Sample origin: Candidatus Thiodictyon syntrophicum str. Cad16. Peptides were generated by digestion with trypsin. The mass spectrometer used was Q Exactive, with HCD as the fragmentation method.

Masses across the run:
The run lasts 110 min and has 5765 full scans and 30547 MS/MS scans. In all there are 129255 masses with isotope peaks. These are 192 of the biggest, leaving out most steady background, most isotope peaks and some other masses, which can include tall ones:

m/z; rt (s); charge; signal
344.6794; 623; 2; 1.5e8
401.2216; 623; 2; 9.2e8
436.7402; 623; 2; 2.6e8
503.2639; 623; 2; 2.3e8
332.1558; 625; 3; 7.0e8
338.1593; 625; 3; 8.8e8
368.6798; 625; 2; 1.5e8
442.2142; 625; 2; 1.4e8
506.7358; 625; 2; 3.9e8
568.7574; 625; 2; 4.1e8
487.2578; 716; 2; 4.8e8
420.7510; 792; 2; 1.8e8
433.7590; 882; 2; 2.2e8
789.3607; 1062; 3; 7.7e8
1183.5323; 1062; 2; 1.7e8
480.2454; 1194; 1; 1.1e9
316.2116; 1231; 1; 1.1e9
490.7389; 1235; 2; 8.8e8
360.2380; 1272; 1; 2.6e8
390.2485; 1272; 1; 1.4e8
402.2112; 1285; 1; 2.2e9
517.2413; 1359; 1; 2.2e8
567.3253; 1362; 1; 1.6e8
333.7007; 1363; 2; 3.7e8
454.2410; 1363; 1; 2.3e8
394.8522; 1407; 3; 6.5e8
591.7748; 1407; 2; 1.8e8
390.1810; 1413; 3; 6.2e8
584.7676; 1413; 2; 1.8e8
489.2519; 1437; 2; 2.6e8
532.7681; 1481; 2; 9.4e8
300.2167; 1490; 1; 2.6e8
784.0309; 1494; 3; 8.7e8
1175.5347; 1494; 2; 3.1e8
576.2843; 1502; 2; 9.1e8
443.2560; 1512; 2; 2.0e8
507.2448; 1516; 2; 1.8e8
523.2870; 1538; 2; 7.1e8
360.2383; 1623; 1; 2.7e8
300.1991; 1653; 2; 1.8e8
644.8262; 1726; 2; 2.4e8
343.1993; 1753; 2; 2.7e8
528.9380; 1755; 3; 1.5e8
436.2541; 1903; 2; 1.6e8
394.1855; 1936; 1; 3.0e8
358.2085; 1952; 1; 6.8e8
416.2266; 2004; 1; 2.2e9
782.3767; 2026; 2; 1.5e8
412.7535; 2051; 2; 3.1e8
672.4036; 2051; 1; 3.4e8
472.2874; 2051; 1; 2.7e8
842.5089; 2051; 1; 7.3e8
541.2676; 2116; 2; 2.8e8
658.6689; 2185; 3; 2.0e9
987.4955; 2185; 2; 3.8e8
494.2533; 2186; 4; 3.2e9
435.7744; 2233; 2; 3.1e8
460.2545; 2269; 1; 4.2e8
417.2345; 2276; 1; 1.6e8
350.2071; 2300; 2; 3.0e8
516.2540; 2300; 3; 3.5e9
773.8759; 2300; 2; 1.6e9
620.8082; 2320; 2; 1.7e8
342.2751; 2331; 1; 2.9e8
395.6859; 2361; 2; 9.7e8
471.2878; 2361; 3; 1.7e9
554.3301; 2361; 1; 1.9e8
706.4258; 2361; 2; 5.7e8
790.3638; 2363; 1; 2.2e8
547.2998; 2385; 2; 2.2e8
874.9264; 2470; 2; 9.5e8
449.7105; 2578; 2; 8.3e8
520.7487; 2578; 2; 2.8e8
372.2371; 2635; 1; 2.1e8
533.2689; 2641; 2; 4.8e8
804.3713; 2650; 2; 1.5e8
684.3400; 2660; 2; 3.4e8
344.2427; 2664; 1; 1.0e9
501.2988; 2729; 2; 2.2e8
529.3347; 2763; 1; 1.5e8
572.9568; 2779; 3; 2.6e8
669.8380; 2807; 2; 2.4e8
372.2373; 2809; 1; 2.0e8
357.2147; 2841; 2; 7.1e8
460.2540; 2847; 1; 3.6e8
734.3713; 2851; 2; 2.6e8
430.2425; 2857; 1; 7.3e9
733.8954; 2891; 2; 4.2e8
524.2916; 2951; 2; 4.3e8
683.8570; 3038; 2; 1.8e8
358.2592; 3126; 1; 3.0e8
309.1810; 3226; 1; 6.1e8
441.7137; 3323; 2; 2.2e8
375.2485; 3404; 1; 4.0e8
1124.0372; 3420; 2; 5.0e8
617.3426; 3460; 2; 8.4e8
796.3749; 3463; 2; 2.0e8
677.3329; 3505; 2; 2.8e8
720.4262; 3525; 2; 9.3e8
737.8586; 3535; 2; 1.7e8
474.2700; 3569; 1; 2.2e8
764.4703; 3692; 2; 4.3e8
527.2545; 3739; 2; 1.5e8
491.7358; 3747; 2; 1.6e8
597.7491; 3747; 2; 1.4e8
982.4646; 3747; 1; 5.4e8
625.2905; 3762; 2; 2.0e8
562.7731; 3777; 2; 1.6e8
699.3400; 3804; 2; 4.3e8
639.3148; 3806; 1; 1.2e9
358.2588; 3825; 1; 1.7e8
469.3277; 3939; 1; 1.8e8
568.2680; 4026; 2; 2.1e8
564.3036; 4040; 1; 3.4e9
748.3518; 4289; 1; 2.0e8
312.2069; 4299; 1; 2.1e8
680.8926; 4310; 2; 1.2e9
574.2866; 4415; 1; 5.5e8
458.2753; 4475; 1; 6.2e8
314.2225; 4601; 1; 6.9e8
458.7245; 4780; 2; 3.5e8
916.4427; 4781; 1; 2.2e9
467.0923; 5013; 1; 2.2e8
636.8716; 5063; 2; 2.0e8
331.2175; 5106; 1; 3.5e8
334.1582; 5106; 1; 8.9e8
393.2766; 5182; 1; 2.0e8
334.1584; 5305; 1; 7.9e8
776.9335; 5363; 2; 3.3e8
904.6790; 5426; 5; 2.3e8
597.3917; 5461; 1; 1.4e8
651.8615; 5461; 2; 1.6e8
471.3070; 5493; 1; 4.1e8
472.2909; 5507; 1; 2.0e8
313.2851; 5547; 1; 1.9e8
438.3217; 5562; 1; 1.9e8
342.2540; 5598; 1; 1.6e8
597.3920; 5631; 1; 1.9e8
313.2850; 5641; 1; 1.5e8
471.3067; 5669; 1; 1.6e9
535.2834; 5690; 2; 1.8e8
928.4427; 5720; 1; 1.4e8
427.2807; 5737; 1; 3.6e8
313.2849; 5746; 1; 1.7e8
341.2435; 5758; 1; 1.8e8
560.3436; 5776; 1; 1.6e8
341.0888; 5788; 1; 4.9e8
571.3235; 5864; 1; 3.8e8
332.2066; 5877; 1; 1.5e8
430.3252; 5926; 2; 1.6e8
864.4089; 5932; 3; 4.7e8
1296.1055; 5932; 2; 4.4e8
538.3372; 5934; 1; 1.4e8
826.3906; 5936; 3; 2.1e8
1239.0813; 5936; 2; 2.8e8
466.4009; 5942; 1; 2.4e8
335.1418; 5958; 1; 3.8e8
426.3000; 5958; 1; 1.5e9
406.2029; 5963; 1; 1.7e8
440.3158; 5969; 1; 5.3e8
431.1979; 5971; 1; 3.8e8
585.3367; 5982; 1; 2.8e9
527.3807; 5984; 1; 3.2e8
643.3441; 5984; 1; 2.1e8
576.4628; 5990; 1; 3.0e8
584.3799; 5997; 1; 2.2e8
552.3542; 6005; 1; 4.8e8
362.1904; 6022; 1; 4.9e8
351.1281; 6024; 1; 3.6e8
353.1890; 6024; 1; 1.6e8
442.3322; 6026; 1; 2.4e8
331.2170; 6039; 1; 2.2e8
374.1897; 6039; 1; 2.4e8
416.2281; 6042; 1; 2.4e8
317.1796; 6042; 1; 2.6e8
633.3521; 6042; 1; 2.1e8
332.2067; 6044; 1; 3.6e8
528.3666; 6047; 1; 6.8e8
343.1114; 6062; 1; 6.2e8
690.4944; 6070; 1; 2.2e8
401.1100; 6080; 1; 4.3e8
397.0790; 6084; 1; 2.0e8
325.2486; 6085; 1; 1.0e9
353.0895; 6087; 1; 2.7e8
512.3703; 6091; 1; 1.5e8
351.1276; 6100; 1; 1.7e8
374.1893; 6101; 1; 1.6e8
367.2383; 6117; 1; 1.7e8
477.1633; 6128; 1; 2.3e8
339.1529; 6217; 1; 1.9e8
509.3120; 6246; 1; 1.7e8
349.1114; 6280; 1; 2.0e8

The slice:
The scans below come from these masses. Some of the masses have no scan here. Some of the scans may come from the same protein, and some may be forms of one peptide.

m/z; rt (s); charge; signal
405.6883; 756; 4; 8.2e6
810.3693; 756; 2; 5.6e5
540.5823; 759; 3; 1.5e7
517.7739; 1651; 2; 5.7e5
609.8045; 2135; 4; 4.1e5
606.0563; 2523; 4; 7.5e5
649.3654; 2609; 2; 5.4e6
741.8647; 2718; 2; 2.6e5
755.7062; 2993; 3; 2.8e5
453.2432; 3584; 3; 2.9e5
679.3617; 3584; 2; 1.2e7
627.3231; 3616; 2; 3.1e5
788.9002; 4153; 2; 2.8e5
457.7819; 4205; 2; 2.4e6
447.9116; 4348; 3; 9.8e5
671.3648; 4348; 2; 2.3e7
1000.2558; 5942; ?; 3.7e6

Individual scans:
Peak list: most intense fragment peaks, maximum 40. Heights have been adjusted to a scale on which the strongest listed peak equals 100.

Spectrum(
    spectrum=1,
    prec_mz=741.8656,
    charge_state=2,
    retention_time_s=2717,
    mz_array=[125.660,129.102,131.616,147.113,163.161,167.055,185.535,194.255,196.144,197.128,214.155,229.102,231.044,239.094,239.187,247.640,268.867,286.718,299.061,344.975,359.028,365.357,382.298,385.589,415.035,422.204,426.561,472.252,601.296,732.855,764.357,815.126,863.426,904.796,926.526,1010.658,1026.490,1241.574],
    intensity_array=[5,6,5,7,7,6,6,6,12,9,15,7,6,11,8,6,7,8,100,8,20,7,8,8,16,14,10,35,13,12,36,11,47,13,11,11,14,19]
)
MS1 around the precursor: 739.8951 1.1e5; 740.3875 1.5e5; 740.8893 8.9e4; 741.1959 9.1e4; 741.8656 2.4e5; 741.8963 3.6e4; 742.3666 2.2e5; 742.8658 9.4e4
Peptide call: QINTYVYEPAER
Reliability: very high
Source protein: Pilus assembly protein PilP (THSYN_10335, A0A2K8UGW4, Candidatus Thiodictyon)
Labelled peaks: 214.16 (a2), 472.25 (y4), 601.30 (y5), 732.86 (precursor-H2O++), 764.36 (y6), 863.43 (y7), 1026.49 (y8), 1241.57 (y10)

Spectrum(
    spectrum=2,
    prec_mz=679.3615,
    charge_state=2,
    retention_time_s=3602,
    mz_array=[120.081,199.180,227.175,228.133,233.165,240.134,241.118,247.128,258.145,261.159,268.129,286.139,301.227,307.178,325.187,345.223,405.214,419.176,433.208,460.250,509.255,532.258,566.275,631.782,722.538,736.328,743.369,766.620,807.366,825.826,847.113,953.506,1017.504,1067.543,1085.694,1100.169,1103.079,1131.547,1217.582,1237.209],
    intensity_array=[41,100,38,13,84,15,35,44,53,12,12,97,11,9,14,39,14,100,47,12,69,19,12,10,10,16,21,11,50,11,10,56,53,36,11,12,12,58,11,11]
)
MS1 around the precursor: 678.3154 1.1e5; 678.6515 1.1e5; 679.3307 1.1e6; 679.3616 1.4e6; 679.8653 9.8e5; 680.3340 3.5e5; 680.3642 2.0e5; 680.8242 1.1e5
Peptide call: LINPIAM[Oxidation]EDGLR
Reliability: very high
Source protein: Elongation factor Tu (tuf, A0A2K8UDK2, Candidatus Thiodictyon)
Labelled peaks: 199.18 (a2), 227.18 (b2), 286.14 (DGL internal), 325.19 (INP internal), 345.22 (y3), 460.25 (y4), 509.26 (y9++), 566.28 (y10++), 736.33 (y6), 743.37 (y7-CH4SO), 807.37 (y7), 953.51 (y9-CH4SO), 1017.50 (y9), 1067.54 (y10-CH4SO), 1131.55 (y10)

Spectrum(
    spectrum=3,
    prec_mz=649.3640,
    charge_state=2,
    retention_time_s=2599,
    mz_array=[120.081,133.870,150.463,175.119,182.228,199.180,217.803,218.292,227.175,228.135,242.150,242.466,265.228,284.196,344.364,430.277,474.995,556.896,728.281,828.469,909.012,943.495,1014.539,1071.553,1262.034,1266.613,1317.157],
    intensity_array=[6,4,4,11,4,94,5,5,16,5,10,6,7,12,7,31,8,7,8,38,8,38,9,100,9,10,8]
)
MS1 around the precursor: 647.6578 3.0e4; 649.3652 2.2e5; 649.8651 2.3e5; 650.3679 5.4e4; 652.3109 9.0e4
Peptide call: LIGADGNQVGVVR
Reliability: very high
Source protein: Translation initiation factor IF-3 (infC, A0A2K8UDM5, Candidatus Thiodictyon)
Labelled peaks: 175.12 (y1), 199.18 (a2), 227.18 (b2), 228.14 (QV internal), 242.15 (IGA internal), 284.20 (b3), 430.28 (y4), 828.47 (y8), 943.50 (y9), 1014.54 (y10), 1071.55 (y11)

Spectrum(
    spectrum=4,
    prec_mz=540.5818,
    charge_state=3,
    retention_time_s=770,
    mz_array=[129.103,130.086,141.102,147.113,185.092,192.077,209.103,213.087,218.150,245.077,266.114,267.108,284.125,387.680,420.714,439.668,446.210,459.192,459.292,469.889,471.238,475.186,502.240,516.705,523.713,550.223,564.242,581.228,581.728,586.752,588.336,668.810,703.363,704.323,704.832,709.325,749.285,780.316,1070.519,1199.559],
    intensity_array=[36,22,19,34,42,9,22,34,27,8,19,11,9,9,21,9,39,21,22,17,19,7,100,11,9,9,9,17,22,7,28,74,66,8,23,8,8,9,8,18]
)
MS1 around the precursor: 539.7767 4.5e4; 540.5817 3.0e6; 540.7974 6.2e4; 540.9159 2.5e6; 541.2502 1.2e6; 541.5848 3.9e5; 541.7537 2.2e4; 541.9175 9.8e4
Peptide call: DPAHEETHDELQAK
Reliability: very high
Source protein: Ferredoxin (THSYN_19630, A0A2K8UBL4, Candidatus Thiodictyon)
Labelled peaks: 129.10 (y1-H2O), 130.09 (y1-NH3), 147.11 (y1), 185.09 (a2), 209.10 (AH internal), 213.09 (b2), 218.15 (y2), 245.08 (DE internal), 266.11 (b3-H2O), 267.11 (HE internal), 284.13 (b3), 420.71 (y7++), 446.21 (y11+++), 459.19 (b8++), 459.29 (y4), 469.89 (y12+++), 471.24 (y8++), 502.24 (y13+++), 516.71 (b9++), 550.22 (b5), 564.24 (PAHEE internal), 581.23 (b10++), 581.73 (b10++ isotope), 588.34 (y5), 668.81 (y11++), 703.36 (y6), 704.32 (y12++), 780.32 (b7), 1070.52 (y9), 1199.56 (y10)

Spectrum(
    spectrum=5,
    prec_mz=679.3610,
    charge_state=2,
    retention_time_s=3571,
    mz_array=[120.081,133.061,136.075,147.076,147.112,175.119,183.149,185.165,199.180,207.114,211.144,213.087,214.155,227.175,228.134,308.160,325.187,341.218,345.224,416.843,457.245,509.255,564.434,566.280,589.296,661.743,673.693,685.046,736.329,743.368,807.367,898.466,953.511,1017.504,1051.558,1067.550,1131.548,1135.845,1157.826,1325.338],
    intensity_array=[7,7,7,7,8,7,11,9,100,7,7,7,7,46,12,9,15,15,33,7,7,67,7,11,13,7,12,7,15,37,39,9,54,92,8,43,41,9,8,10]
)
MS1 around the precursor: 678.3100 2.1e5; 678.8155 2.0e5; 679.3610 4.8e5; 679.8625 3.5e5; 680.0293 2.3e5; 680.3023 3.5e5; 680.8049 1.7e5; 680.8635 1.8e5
The same precursor as scan 2. Recurring here: scan 2's b2, y3, y6, y7, y9, y9++, y10 and y10++.
Peptide call: LINPIAM[Oxidation]EDGLR
Reliability: very high
Source protein: Elongation factor Tu (tuf, A0A2K8UDK2, Candidatus Thiodictyon)
Labelled peaks: 175.12 (y1), 183.15 (PI-CO internal), 199.18 (a2), 211.14 (PI internal), 227.18 (b2), 228.13 (IN internal), 325.19 (INP internal), 341.22 (b3), 345.22 (y3), 509.26 (y9++), 566.28 (y10++), 589.30 (y5), 736.33 (y6), 743.37 (y7-CH4SO), 807.37 (y7), 898.47 (b8), 953.51 (y9-CH4SO), 1017.50 (y9), 1067.55 (y10-CH4SO), 1131.55 (y10)

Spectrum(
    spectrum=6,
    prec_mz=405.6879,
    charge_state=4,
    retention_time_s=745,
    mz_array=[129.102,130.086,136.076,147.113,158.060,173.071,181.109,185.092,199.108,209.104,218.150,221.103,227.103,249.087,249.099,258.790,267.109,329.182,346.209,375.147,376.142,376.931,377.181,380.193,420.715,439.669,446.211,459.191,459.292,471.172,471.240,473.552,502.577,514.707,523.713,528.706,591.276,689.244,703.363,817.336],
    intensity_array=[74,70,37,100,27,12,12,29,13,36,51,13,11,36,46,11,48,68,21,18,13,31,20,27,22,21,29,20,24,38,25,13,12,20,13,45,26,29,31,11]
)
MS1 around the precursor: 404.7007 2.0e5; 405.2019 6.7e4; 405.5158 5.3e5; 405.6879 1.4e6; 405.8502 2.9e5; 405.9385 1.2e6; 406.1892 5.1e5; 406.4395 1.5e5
The same neutral mass as scan 4, in a different charge state and at about the same time. Shared peaks include scan 4's b8++, y1, y2, y4, y6, y7++, y8++ and y11+++.
Peptide call: DPAHEETHDELQAK
Reliability: very high
Source protein: Ferredoxin (THSYN_19630, A0A2K8UBL4, Candidatus Thiodictyon)
Labelled peaks: 129.10 (y1-H2O), 130.09 (y1-NH3), 147.11 (y1), 181.11 (AH-CO internal), 185.09 (a2), 209.10 (AH internal), 218.15 (y2), 249.10 (HE-H2O internal), 267.11 (HE internal), 329.18 (y3-NH3), 346.21 (y3), 376.93 (y13++++), 377.18 (y13++++ isotope), 420.72 (y7++), 446.21 (y11+++), 459.19 (b8++), 459.29 (y4), 471.24 (y8++), 591.28 (y10-H2O++), 703.36 (y6)

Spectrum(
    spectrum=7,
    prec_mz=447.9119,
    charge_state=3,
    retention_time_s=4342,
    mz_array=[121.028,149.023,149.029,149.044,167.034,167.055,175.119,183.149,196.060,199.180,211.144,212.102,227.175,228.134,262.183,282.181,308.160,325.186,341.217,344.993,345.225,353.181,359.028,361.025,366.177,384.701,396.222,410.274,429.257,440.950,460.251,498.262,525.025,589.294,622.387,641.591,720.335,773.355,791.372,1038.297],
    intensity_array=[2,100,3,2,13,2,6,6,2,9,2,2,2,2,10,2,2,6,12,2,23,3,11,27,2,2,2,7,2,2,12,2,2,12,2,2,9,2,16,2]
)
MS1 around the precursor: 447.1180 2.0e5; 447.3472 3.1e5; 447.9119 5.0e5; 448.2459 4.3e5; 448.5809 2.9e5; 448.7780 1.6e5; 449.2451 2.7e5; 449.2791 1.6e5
Relative to scan 5, this peptide measures about 15.99 Da lighter. Recurring here: scan 5's b2, b3, y1, y3 and y5. Shifted by that mass: scan 5's y6 to 720.34, y7 to 791.37.
Peptide call: LINPIAMEDGLR
Reliability: very high
Source protein: Elongation factor Tu (tuf, A0A2K8UDK2, Candidatus Thiodictyon)
Labelled peaks: 175.12 (y1), 199.18 (a2), 227.18 (b2), 282.18 (PIA internal), 325.19 (INP internal), 341.22 (b3), 345.23 (y3), 396.22 (NPIA internal), 460.25 (y4), 589.29 (y5), 622.39 (b6), 720.34 (y6), 773.36 (y7-H2O), 791.37 (y7)

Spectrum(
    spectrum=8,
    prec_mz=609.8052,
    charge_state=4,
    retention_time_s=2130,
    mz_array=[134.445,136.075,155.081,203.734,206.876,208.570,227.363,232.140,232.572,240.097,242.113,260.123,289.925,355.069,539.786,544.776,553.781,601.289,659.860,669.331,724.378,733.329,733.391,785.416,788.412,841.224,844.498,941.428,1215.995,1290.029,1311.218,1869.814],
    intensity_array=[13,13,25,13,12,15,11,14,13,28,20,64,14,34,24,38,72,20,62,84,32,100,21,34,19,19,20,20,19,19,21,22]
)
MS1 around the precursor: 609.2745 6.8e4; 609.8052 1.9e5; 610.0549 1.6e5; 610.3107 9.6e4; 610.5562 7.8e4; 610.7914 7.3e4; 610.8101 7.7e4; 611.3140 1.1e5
Peptide call: RVETDLAPHSIVEQQPQM[Oxidation]EGR
Reliability: high
Source protein: Translation initiation factor IF-3 (infC, A0A2K8UDM5, Candidatus Thiodictyon)
Labelled peaks: 232.14 (y2), 544.78 (b10-H2O++), 553.78 (b10++), 601.29 (b5), 659.86 (b12++), 669.33 (y6-CH4SO), 724.38 (b13++), 733.33 (y6), 785.42 (b7), 788.41 (b14++)

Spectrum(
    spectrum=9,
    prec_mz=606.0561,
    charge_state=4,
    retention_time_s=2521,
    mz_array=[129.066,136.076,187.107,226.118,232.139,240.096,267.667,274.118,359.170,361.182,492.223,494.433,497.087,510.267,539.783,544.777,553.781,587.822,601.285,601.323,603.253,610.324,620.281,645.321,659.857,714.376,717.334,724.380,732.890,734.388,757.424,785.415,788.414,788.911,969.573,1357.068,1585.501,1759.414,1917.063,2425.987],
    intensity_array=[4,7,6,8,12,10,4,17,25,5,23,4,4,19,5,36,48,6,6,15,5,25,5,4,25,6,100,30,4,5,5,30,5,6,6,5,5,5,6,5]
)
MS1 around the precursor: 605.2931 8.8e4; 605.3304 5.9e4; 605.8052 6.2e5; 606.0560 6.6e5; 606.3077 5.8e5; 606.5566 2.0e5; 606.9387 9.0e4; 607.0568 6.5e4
Peptide call: RVETDLAPHSIVEQQPQMEGR at M+1
Reliability: very high
Source protein: Translation initiation factor IF-3 (infC, A0A2K8UDM5, Candidatus Thiodictyon)
Labelled peaks: 226.12 (QP internal), 232.14 (y2), 359.17 (y6++), 361.18 (y3), 492.22 (y4), 510.27 (b9++), 544.78 (b10-H2O++), 553.78 (b10++), 601.32 (b11-H2O++), 603.25 (y5-NH3), 610.32 (b11++), 620.28 (y5), 659.86 (b12++), 714.38 (b6), 717.33 (y6), 724.38 (b13++), 757.42 (a7), 785.42 (b7), 788.41 (b14++), 788.91 (b14++ isotope)

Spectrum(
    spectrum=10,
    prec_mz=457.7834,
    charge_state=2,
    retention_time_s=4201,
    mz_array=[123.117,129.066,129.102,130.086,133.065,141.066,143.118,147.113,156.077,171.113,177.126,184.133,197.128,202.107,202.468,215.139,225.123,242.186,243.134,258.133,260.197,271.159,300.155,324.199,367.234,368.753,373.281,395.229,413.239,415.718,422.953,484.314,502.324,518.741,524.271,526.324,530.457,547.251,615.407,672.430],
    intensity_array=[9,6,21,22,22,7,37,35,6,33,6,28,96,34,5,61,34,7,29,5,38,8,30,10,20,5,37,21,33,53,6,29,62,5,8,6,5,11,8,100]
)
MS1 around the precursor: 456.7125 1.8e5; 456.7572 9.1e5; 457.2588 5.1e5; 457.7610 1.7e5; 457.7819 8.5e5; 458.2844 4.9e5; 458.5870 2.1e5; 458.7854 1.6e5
Peptide call: ELGLELLK
Reliability: very high
Source protein: Translation initiation factor IF-3 (infC, A0A2K8UDM5, Candidatus Thiodictyon)
Labelled peaks: 129.10 (y1-H2O), 130.09 (y1-NH3), 143.12 (LG-CO internal), 147.11 (y1), 171.11 (LG internal), 215.14 (a2), 225.12 (b2-H2O), 242.19 (y2-H2O), 243.13 (b2), 260.20 (y2), 300.16 (b3), 373.28 (y3), 395.23 (b4-H2O), 413.24 (b4), 484.31 (y4-H2O), 502.32 (y4), 524.27 (b5-H2O), 615.41 (y5), 672.43 (y6)

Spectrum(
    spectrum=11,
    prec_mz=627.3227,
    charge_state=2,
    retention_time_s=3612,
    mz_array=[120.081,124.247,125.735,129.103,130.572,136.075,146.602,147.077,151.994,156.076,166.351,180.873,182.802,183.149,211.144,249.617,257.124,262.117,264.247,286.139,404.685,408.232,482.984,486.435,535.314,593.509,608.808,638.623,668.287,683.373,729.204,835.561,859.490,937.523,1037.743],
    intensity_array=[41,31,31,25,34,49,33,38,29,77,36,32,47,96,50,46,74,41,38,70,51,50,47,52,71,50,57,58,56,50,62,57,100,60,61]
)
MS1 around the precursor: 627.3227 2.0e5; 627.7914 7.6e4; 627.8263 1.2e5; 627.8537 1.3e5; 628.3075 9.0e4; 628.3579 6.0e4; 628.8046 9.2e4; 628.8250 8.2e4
Peptide call: no reliable match

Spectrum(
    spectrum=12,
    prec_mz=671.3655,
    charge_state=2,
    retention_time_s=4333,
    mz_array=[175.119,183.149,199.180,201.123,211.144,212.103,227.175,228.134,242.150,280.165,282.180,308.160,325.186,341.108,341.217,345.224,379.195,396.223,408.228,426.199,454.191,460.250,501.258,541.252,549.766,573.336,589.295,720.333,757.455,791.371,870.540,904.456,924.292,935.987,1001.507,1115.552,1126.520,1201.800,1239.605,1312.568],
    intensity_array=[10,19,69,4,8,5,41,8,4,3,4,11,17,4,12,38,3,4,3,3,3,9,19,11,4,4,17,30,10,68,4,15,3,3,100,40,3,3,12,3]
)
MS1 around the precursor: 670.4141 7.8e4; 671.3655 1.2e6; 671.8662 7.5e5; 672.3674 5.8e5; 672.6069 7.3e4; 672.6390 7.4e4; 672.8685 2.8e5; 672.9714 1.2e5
Same neutral mass as scan 7, at another charge and at about the same time. Recurring here: that scan's b2, b3, y1, y3, y4, y5, y6 and y7.
Peptide call: LINPIAMEDGLR
Reliability: very high
Source protein: Elongation factor Tu (tuf, A0A2K8UDK2, Candidatus Thiodictyon)
Labelled peaks: 175.12 (y1), 183.15 (PI-CO internal), 199.18 (a2), 211.14 (PI internal), 212.10 (NP internal), 227.18 (b2), 228.13 (IN internal), 282.18 (PIA internal), 325.19 (INP internal), 341.22 (b3), 345.22 (y3), 396.22 (NPIA internal), 460.25 (y4), 501.26 (y9++), 549.77 (y10-NH3++), 589.30 (y5), 720.33 (y6), 791.37 (y7), 904.46 (y8), 1001.51 (y9), 1115.55 (y10)

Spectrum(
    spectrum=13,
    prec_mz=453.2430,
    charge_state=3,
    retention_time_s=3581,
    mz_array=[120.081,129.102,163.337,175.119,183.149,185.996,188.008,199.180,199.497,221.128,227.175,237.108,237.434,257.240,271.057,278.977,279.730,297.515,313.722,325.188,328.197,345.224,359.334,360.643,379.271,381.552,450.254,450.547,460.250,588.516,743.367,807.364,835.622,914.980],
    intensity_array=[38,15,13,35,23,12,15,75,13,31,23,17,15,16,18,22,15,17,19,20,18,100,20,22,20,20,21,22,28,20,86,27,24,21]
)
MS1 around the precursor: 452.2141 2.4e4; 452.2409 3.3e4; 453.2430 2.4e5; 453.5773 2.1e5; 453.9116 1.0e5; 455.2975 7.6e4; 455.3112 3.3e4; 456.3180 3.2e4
The same neutral mass as scan 5, in a different charge state and at about the same time. Shared peaks include scan 5's b2, y1, y3 and y7.
Peptide call: LINPIAM[Oxidation]EDGLR
Reliability: high
Source protein: Elongation factor Tu (tuf, A0A2K8UDK2, Candidatus Thiodictyon)
Labelled peaks: 175.12 (y1), 199.18 (a2), 227.18 (b2), 325.19 (INP internal), 328.20 (y3-NH3), 345.22 (y3), 460.25 (y4), 743.37 (y7-CH4SO), 807.36 (y7)

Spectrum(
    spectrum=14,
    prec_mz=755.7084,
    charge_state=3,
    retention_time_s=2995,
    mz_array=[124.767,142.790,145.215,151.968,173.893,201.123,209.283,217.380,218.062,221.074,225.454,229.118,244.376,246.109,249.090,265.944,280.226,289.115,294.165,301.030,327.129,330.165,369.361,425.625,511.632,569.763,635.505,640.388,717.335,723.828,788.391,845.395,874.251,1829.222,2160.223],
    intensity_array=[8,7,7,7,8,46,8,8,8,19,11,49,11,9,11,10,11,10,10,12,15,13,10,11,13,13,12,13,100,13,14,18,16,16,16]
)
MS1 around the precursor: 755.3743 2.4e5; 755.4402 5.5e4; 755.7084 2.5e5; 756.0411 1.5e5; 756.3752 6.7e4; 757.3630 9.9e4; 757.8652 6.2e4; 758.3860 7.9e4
Peptide call: VETDLAPHSIVEQQPQMEGR at M+1
Reliability: low
Source protein: Translation initiation factor IF-3 (infC, A0A2K8UDM5, Candidatus Thiodictyon), if the peptide is right
Labelled peaks: 201.12 (a2), 229.12 (b2), 330.17 (b3), 717.34 (y6), 845.40 (y7)

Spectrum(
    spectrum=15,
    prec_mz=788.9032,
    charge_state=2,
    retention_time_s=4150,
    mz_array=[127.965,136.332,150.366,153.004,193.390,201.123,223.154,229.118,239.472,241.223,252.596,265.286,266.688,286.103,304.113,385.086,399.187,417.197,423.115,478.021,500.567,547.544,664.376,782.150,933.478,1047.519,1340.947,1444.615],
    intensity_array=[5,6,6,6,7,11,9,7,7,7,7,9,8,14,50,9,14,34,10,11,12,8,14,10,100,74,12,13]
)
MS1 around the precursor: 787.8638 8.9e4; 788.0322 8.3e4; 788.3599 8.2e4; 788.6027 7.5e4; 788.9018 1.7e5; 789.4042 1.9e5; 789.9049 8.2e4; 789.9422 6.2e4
Peptide call: TSDLINPGDTIQFR
Reliability: high
Source protein: PEP-CTERM protein-sorting domain-containing protein (THSYN_27765, A0A2K8UFU5, Candidatus Thiodictyon)
Labelled peaks: 201.12 (DL-CO internal), 229.12 (DL internal), 286.10 (b3-H2O), 304.11 (b3), 399.19 (b4-H2O), 417.20 (b4), 664.38 (y5), 933.48 (y8), 1047.52 (y9)

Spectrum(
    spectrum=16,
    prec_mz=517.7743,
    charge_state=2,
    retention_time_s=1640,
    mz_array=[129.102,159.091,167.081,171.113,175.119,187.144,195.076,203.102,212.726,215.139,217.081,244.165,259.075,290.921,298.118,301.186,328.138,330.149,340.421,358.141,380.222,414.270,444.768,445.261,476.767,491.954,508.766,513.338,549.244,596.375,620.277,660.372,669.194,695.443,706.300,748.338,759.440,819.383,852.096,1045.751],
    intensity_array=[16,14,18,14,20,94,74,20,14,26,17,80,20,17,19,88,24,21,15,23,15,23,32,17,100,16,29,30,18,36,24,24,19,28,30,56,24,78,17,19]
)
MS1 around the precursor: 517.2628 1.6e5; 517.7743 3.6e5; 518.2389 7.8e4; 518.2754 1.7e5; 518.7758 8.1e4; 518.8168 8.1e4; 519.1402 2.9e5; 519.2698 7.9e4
Peptide call: QM[Oxidation]VM[Oxidation]VLGPK
Reliability: very high
Source protein: Translation initiation factor IF-3 (infC, A0A2K8UDM5, Candidatus Thiodictyon)
Labelled peaks: 129.10 (y1-H2O), 244.17 (y2), 259.08 (b2-NH3), 301.19 (y3), 358.14 (b3-NH3), 380.22 (y7++), 414.27 (y4), 508.77 (precursor-H2O++), 513.34 (y5), 596.38 (y6-CH4SO), 660.37 (y6), 695.44 (y7-CH4SO), 759.44 (y7)

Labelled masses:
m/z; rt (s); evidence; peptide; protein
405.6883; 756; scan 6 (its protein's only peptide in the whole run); DPAHEETHDELQAK; Ferredoxin (A0A2K8UBL4) (rests on one peptide)
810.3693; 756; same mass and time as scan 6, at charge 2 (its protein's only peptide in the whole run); DPAHEETHDELQAK; Ferredoxin (A0A2K8UBL4) (rests on one peptide)
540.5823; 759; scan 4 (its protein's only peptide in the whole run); DPAHEETHDELQAK; Ferredoxin (A0A2K8UBL4) (rests on one peptide)
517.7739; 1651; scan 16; QM[Oxidation]VM[Oxidation]VLGPK; infC
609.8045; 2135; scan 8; RVETDLAPHSIVEQQPQM[Oxidation]EGR; infC
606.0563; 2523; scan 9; RVETDLAPHSIVEQQPQMEGR at M+1; infC
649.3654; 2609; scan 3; LIGADGNQVGVVR; infC
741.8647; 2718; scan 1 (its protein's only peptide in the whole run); QINTYVYEPAER; Pilus assembly protein PilP (A0A2K8UGW4) (rests on one peptide)
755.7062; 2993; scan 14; VETDLAPHSIVEQQPQMEGR at M+1 (uncertain); infC, if the peptide is right
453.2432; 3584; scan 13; LINPIAM[Oxidation]EDGLR; tuf
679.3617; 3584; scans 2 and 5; LINPIAM[Oxidation]EDGLR; tuf
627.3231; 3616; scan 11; unknown; -
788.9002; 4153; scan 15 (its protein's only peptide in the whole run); TSDLINPGDTIQFR; PEP-CTERM protein-sorting domain-containing protein (A0A2K8UFU5) (rests on one peptide)
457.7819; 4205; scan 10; ELGLELLK; infC
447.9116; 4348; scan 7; LINPIAMEDGLR; tuf
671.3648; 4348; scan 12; LINPIAMEDGLR; tuf
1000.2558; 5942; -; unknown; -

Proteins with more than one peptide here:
- Scans 3, 8, 9, 10 and 16: 4 peptides of Translation initiation factor IF-3 (infC, A0A2K8UDM5, Candidatus Thiodictyon). These scans cover residues 25-37 and 138-175 of its 177 residues. Scan 14 may belong here too.